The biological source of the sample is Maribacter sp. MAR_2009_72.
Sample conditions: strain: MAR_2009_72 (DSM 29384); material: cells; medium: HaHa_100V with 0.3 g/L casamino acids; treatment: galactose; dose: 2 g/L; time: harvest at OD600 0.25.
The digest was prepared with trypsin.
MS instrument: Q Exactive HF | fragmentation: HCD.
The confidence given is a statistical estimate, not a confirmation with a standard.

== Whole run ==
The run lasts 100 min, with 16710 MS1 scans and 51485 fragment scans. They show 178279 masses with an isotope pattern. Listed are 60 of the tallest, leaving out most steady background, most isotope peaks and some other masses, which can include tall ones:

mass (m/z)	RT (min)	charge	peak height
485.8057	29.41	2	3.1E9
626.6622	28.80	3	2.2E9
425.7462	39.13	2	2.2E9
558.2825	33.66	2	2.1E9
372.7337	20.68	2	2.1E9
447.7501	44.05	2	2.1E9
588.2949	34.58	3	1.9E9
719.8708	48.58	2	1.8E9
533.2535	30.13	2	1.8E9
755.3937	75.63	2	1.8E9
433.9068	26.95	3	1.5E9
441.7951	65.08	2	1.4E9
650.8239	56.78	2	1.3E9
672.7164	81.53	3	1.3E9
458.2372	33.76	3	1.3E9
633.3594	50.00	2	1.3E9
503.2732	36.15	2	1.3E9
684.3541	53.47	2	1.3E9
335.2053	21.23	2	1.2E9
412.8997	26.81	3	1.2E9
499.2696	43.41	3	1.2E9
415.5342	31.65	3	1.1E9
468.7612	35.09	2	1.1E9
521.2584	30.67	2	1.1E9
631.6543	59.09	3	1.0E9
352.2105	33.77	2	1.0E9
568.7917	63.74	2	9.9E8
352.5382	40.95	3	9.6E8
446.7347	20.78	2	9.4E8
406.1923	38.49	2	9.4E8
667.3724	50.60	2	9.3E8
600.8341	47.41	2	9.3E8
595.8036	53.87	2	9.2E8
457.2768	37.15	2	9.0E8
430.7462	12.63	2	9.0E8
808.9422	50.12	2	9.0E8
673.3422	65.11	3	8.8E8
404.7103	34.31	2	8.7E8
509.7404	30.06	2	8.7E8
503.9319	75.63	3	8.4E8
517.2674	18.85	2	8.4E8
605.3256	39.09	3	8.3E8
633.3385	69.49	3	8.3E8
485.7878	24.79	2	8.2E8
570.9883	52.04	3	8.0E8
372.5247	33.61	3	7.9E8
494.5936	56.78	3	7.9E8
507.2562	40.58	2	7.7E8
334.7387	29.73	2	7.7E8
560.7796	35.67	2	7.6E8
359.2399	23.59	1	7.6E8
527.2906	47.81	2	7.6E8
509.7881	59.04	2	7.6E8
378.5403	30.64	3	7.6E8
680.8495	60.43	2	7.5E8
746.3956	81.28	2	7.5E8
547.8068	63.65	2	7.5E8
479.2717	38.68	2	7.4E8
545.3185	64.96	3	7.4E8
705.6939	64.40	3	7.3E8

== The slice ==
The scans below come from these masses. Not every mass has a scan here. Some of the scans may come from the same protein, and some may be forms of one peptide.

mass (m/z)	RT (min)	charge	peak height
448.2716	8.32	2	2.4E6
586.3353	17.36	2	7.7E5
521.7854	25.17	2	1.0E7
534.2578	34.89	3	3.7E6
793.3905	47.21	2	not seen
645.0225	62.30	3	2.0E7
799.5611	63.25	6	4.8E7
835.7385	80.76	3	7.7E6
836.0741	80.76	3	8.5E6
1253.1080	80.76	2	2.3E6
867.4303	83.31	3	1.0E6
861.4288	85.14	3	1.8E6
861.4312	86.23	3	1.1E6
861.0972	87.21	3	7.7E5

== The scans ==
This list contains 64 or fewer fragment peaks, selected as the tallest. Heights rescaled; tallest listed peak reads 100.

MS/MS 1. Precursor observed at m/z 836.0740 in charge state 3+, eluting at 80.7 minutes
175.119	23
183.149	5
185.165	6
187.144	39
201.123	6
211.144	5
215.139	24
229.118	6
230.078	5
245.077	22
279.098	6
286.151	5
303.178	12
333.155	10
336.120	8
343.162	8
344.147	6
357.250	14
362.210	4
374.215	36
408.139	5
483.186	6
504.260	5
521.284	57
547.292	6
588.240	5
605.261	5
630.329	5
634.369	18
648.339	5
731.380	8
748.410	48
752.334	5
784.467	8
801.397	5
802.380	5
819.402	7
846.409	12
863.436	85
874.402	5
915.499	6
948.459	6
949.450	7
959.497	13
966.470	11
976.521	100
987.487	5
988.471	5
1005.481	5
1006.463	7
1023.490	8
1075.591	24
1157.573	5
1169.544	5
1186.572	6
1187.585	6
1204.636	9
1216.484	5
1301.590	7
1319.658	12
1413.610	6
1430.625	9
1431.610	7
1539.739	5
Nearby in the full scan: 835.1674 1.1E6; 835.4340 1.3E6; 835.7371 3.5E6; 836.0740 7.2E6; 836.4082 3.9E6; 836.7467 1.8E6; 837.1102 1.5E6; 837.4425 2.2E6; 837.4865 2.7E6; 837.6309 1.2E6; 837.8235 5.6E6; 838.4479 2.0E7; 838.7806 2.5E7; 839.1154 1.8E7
Candidate: TIFGQTGNFGYDEVIDNLFAQR at M+1 (firm)
What each peak is: y8 = 976.52 | y7 = 863.44 | y4 = 521.28 | y6 = 748.41 | a2 = 187.14 | y3 = 374.22 | y9 = 1075.59 | b2 = 215.14 | y1 = 175.12 | int. DE = 245.08 | y5 = 634.37 | y8-NH3 = 959.50 | y2 = 303.18 | y7-NH3 = 846.41 | y11 = 1319.66 | b9 = 966.47 | int. FGQ = 333.16 | b13 = 1430.63 | y10 = 1204.64 | b10 = 1023.49 | int. GYD = 336.12 | int. IDN = 343.16 | y6-NH3 = 731.38 | b10-NH3 = 1006.46 | b8 = 819.40 | b9-NH3 = 949.45 | b12 = 1301.59 | int. YD = 279.10 | int. DEV = 344.15 | int. EV = 229.12 | b9-H2O = 948.46 | int. EV-CO = 201.12 | b13-NH3 = 1413.61 | b5 = 547.29 | int. FGYD = 483.19 | b6 = 648.34 | y2-NH3 = 286.15 | b10-H2O = 1005.48 | int. DN = 230.08 | b8-NH3 = 802.38 | b6-H2O = 630.33 | b8-H2O = 801.40 | int. YDE = 408.14 | y4-NH3 = 504.26 | y13 = 1539.74 | b3 = 362.21

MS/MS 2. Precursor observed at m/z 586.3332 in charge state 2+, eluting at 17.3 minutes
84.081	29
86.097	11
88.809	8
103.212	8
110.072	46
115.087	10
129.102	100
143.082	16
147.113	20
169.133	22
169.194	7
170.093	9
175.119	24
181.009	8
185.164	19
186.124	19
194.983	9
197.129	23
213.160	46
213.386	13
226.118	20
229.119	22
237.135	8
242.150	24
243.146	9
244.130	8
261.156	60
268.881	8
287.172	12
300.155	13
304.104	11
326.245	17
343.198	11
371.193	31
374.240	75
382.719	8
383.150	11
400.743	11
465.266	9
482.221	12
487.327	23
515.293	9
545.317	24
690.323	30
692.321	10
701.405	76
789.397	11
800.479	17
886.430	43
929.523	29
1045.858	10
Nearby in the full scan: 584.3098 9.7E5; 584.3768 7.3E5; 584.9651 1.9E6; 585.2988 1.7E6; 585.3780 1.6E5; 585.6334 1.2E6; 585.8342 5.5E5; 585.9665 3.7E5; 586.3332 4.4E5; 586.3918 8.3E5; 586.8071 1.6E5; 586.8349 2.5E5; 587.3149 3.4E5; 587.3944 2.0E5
Candidate: AAVEVGVGQGRK at M+1 (firm)
From: PAP2 superfamily protein (SAMN05192545_3836, A0ABY0V006, Maribacter dokdonensis)
What each peak is: y1-H2O = 129.10 | y7 = 701.41 | b4 = 371.19 | y9 = 929.52 | imm. K-NH3 = 84.08 | y5 = 545.32 | b3 = 242.15 | y1 = 147.11 | y8 = 800.48 | b2 = 143.08 | int. AVE = 300.16 | y8(2+) = 400.74 | a4 = 343.20 | a2 = 115.09 | y9(2+) = 465.27

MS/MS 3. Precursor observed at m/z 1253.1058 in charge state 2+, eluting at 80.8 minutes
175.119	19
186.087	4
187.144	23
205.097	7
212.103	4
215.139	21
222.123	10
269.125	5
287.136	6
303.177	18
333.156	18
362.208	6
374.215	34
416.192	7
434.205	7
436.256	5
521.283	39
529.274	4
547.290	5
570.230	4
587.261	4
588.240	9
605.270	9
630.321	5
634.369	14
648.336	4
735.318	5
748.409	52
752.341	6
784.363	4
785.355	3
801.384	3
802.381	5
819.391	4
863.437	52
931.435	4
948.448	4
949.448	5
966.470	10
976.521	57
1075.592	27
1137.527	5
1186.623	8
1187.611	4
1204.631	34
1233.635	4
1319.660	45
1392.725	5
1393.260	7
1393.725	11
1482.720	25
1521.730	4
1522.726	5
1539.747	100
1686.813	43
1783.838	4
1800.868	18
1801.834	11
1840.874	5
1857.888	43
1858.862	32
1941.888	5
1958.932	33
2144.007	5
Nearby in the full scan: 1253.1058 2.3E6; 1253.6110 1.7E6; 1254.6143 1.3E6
Candidate: TIFGQTGNFGYDEVIDNLFAQR (firm)
What each peak is: y13 = 1539.75 | y8 = 976.52 | y6 = 748.41 | y7 = 863.44 | y11 = 1319.66 | y16 = 1857.89 | y14 = 1686.81 | y4 = 521.28 | y3 = 374.22 | y10 = 1204.63 | y17 = 1958.93 | y9 = 1075.59 | y12 = 1482.72 | a2 = 187.14 | b2 = 215.14 | y1 = 175.12 | int. FGQ = 333.16 | y2 = 303.18 | y15 = 1800.87 | y5 = 634.37 | b9 = 966.47 | y10-H2O = 1186.62 | int. FGQT = 434.21 | int. FG = 205.10 | int. GQT = 287.14 | b3 = 362.21 | b5 = 547.29 | y13-NH3 = 1522.73 | int. GQT-H2O = 269.13 | y19 = 2144.01 | b8-NH3 = 802.38 | y20-NH3(2+) = 1137.53 | b6-H2O = 630.32 | y17-NH3 = 1941.89 | b9-NH3 = 949.45 | b6 = 648.34 | y13-H2O = 1521.73 | int. GQ = 186.09 | y15-NH3 = 1783.84 | y10-NH3 = 1187.61 | b5-H2O = 529.27 | b8-H2O = 801.38

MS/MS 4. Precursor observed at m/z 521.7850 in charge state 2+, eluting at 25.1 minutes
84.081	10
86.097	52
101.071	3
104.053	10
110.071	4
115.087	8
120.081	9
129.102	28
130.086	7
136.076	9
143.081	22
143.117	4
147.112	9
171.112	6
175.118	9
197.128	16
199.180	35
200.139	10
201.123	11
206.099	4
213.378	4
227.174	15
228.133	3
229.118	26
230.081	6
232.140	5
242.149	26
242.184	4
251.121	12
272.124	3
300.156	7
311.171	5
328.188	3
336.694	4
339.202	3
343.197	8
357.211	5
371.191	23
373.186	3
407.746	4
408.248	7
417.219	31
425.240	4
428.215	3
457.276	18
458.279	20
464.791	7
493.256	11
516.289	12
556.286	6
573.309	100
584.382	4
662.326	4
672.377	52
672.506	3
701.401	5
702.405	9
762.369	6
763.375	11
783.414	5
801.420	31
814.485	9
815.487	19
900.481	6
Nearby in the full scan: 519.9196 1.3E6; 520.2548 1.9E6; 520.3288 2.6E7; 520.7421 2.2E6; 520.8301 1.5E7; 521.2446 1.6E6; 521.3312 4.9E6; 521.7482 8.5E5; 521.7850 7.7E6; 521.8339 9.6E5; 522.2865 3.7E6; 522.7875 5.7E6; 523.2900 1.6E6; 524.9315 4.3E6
Candidate: AAVEVGVGQGR (firm)
From: PAP2 superfamily protein (SAMN05192545_3836, A0ABY0V006, Maribacter dokdonensis)
What each peak is: y6 = 573.31 | y7 = 672.38 | y4 = 417.22 | y8 = 801.42 | int. VE = 229.12 | b3 = 242.15 | b4 = 371.19 | b2 = 143.08 | y5 = 516.29 | int. VE-CO = 201.12 | y1 = 175.12 | a2 = 115.09 | a4 = 343.20 | int. AVE = 300.16 | y6-NH3 = 556.29 | int. AV = 171.11 | y9 = 900.48 | y2 = 232.14 | y8-H2O = 783.41 | int. AV-CO = 143.12 | y7(2+) = 336.69 | int. VEV = 328.19 | imm. Q = 101.07

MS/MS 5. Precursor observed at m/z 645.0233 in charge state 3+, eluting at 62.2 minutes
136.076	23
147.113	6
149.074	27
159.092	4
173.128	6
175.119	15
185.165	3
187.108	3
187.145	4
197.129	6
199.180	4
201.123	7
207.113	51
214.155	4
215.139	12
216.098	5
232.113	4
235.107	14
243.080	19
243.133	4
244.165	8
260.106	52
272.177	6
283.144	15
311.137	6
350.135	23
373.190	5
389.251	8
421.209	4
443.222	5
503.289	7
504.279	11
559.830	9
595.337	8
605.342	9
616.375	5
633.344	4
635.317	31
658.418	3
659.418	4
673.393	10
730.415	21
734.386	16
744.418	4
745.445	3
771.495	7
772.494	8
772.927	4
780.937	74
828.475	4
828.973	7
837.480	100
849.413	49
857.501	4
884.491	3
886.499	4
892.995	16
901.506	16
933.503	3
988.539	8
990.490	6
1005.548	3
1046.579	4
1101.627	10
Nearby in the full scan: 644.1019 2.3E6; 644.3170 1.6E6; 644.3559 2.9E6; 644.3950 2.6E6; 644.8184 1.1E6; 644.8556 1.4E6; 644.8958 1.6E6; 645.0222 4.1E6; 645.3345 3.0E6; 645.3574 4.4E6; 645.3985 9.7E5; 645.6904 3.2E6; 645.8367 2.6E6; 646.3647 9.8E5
Candidate: MQITNNILMIRPVSFR (firm)
What each peak is: y14(2+) = 837.48 | y13(2+) = 780.94 | b2 = 260.11 | int. SF-CO = 207.11 | y12(2+) = 730.42 | b2-NH3 = 243.08 | y15-NH3(2+) = 893.00 | y15(2+) = 901.51 | y1 = 175.12 | int. SF = 235.11 | int. IT = 215.14 | y9-NH3 = 1101.63 | y11(2+) = 673.39 | y5 = 605.34 | y9(2+) = 559.83 | y8-NH3 = 988.54 | y14-NH3(2+) = 828.97 | y8(2+) = 503.29 | int. PV = 197.13 | b3 = 373.19 | y10(2+) = 616.38 | int. TN = 216.10 | int. ITNN = 443.22 | y6-NH3 = 744.42 | int. IT-CO = 187.15 | y14-H2O(2+) = 828.48 | a2 = 232.11 | y7-NH3 = 857.50 | int. VS = 187.11

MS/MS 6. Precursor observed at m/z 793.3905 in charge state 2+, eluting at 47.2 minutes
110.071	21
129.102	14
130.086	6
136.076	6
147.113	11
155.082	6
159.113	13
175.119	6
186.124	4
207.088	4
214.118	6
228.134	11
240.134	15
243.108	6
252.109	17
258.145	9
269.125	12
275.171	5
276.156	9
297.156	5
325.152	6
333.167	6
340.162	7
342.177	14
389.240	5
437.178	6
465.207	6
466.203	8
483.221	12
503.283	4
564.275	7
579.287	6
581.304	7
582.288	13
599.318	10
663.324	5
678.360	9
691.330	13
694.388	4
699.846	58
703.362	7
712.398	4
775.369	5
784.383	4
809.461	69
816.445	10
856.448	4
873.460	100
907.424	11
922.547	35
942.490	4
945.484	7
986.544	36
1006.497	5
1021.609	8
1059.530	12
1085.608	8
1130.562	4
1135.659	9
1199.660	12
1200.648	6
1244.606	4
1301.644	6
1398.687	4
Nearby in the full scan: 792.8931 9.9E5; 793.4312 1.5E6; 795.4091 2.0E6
Candidate: HNVDLVGTMDLNEK at M+1 (firm)
What each peak is: imm. H = 110.07 | b2 = 252.11 | y1-H2O = 129.10 | y1 = 147.11 | y8 = 907.42 | y2 = 276.16 | b6 = 678.36 | y2-H2O = 258.15 | b4 = 466.20 | y1-NH3 = 130.09 | b5 = 579.29 | b3-H2O = 333.17 | y9 = 1006.50 | y4 = 503.28 | prec-NH3(2+) = 784.38

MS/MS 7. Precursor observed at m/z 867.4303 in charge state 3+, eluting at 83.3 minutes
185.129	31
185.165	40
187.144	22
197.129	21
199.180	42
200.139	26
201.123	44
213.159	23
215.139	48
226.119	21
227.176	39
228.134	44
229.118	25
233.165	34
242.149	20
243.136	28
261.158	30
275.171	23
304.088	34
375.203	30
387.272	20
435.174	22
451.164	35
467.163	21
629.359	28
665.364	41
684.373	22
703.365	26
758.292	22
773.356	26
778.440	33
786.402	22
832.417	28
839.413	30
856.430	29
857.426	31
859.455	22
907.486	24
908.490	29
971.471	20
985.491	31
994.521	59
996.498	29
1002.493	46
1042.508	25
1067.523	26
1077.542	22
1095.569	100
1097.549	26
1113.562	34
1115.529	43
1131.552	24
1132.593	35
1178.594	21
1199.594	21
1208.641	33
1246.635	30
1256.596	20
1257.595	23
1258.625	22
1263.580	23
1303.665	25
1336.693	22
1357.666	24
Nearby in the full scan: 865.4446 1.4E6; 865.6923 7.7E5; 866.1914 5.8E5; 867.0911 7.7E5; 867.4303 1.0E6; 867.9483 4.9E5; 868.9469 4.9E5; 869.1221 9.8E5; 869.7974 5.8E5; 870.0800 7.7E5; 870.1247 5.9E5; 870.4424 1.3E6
Candidate: MVHN[Deamidated]GIEYGLM[Oxidation]QLTSEIYDVLR at M+2 (good)
What each peak is: y9 = 1095.57 | y8 = 994.52 | b10 = 1115.53 | y5 = 665.36 | y6 = 778.44 | y10 = 1208.64 | y7 iso1 = 908.49 | y4-NH3(2+) = 243.14 | y7 = 907.49 | y11 = 1336.69 | y9-H2O = 1077.54 | y3 = 387.27

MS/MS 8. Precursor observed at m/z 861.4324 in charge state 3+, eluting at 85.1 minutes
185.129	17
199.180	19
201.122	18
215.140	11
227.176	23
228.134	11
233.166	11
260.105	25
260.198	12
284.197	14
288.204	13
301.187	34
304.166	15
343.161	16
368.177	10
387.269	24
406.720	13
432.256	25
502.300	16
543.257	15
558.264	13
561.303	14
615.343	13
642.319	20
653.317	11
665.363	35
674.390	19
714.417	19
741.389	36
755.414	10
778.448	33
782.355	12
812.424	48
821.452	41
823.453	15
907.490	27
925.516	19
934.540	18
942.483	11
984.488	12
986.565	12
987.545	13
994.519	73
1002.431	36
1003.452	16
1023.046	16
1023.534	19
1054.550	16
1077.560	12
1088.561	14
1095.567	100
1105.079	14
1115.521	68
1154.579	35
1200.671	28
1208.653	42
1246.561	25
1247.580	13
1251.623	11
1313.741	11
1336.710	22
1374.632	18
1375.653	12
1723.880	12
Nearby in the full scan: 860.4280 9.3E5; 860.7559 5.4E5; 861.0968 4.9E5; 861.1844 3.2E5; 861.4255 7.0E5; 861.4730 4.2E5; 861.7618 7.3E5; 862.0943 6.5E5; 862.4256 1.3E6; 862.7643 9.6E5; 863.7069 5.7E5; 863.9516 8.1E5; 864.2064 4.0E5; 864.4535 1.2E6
Candidate: MVHN[Deamidated]GIEYGLMQLTSEIYDVLR (good)
What each peak is: y9 = 1095.57 | y8 = 994.52 | b10 = 1115.52 | y10 = 1208.65 | b9 = 1002.43 | y5 = 665.36 | y6 = 778.45 | y7 = 907.49 | int. MQ = 260.11 | b11 = 1246.56 | y3 = 387.27 | y11 = 1336.71 | b12 = 1374.63 | y4 = 502.30 | b10(2+) = 558.26 | y2 = 288.20 | b7 = 782.36 | y9-H2O = 1077.56 | int. LT = 215.14 | b3 = 368.18

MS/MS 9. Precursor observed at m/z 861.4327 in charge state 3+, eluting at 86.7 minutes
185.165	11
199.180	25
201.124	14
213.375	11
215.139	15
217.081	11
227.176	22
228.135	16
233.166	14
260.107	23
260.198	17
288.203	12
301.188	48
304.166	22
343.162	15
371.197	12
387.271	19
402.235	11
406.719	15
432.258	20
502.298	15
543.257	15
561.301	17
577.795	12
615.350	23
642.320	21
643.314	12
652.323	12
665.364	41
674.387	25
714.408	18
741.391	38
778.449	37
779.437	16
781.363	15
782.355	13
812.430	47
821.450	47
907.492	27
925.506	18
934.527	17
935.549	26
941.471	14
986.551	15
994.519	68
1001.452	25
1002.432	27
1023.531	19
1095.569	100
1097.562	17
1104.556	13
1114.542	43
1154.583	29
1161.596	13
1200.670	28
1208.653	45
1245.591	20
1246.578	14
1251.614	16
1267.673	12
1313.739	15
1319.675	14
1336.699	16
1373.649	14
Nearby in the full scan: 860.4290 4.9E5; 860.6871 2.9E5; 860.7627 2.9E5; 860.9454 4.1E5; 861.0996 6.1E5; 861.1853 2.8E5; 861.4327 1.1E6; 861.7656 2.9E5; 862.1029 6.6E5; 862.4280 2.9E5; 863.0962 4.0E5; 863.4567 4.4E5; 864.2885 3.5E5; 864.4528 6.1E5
Candidate: MVHNGIEYGLMQLTSEIYDVLR at M+1 (firm)
What each peak is: y9 = 1095.57 | y8 = 994.52 | y10 = 1208.65 | b10 = 1114.54 | y5 = 665.36 | y6 = 778.45 | y7 = 907.49 | b9 = 1001.45 | b11 = 1245.59 | y3 = 387.27 | y11 = 1336.70 | b7 = 781.36 | y4 = 502.30 | y11-NH3 = 1319.68 | b12 = 1373.65 | y2 = 288.20 | b6 = 652.32

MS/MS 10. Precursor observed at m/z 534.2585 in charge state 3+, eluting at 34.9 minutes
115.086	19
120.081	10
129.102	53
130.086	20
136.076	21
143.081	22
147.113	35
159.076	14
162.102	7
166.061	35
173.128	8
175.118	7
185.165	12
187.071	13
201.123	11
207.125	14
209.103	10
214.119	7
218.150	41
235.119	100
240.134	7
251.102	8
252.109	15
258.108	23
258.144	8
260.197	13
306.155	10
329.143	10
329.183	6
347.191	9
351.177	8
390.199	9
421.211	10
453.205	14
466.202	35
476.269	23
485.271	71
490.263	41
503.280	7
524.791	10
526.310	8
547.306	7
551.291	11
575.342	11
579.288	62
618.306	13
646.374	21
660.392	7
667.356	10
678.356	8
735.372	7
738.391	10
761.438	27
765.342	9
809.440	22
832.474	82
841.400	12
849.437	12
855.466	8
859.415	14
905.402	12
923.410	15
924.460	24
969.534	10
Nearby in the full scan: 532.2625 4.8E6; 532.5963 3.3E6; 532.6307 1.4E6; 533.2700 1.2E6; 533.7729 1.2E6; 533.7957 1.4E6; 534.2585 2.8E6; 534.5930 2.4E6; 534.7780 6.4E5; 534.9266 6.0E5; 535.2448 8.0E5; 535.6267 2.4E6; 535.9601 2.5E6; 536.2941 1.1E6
Candidate: HNVDLVGTM[Oxidation]DLNEK (firm)
What each peak is: y4-H2O = 485.27 | b5 = 579.29 | y1-H2O = 129.10 | b4 = 466.20 | y1 = 147.11 | y1-NH3 = 130.09 | y8 = 923.41 | b2 = 252.11 | y8-H2O(2+) = 453.21 | y8-CH4SO = 859.42 | y5 = 618.31 | y8-H2O = 905.40 | a5 = 551.29 | int. NVD = 329.14 | y6 = 765.34 | y3 = 390.20 | b6 = 678.36 | y2-H2O = 258.14 | b3 = 351.18 | y4 = 503.28 | b7 = 735.37

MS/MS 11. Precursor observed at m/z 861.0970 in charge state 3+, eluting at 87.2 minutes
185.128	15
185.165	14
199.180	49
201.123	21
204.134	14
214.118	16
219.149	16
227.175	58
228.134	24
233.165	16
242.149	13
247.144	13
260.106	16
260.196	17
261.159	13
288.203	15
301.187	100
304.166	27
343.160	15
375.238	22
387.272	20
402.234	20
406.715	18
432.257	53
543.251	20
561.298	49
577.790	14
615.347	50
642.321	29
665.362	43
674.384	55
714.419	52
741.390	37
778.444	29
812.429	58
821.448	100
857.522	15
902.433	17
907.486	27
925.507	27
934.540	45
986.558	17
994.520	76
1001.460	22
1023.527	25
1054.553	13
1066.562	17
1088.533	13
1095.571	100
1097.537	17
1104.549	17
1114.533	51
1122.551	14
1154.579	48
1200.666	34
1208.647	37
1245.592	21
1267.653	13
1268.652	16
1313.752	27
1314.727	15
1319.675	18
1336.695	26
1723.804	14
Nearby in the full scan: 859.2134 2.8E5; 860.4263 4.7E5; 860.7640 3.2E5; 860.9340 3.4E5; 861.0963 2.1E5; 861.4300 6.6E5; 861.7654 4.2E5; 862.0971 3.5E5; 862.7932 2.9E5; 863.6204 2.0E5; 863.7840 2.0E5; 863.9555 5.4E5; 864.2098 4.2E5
Relative to scan 8, this peptide measures about 1.01 Da lighter. Recurring here: scan 8's y3, y5, y6, y7, y8, y9, y10 and y11. Moved by the same mass: scan 8's b10 to 1114.53.
Candidate: MVHNGIEYGLMQLTSEIYDVLR (firm)
What each peak is: y9 = 1095.57 | y8 = 994.52 | b10 = 1114.53 | y5 = 665.36 | y10 = 1208.65 | y6 = 778.44 | y7 = 907.49 | y11 = 1336.70 | b9 = 1001.46 | b11 = 1245.59 | y3 = 387.27 | y11-NH3 = 1319.68 | b16(2+) = 902.43 | y2 = 288.20

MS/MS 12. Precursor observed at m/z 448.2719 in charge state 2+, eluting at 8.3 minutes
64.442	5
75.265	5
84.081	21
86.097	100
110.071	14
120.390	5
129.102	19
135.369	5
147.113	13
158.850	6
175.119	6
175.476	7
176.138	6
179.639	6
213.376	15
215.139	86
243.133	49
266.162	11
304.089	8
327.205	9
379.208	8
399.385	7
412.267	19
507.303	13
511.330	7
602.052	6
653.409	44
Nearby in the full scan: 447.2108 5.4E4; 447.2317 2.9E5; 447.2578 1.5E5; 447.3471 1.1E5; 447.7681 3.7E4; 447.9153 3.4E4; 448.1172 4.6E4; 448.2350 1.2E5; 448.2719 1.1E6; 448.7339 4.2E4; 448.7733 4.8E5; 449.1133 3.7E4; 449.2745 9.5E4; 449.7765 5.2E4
Candidate: LEAAVHKK (tentative)
What each peak is: imm. L/I = 86.10 | a2 = 215.14 | b2 = 243.13 | y6 = 653.41 | imm. K-NH3 = 84.08 | y3 = 412.27 | y1-H2O = 129.10 | imm. H = 110.07 | y1 = 147.11 | int. HK = 266.16 | y6(2+) = 327.21 | int. AAVH = 379.21 | y4 = 511.33

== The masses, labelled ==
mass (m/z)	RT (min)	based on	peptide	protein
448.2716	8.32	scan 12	LEAAVHKK (uncertain)	-
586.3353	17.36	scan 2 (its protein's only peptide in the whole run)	AAVEVGVGQGRK at M+1	PAP2 superfamily protein (A0ABY0V006) (rests on one peptide)
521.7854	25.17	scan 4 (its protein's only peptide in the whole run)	AAVEVGVGQGR	PAP2 superfamily protein (A0ABY0V006) (rests on one peptide)
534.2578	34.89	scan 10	HNVDLVGTM[Oxidation]DLNEK	-
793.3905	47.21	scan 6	HNVDLVGTMDLNEK at M+1	-
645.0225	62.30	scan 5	MQITNNILMIRPVSFR	-
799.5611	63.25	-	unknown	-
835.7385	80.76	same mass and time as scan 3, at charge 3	TIFGQTGNFGYDEVIDNLFAQR	-
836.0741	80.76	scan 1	TIFGQTGNFGYDEVIDNLFAQR at M+1	-
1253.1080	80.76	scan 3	TIFGQTGNFGYDEVIDNLFAQR	-
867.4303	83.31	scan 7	MVHN[Deamidated]GIEYGLM[Oxidation]QLTSEIYDVLR at M+2	-
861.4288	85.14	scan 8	MVHN[Deamidated]GIEYGLMQLTSEIYDVLR	-
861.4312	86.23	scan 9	MVHNGIEYGLMQLTSEIYDVLR at M+1	-
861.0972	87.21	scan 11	MVHNGIEYGLMQLTSEIYDVLR	-

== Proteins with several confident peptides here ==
- Scans 2 and 4: 2 peptides of PAP2 superfamily protein (SAMN05192545_3836, A0ABY0V006, Maribacter dokdonensis). These scans cover residues 418-429 of its 449 residues.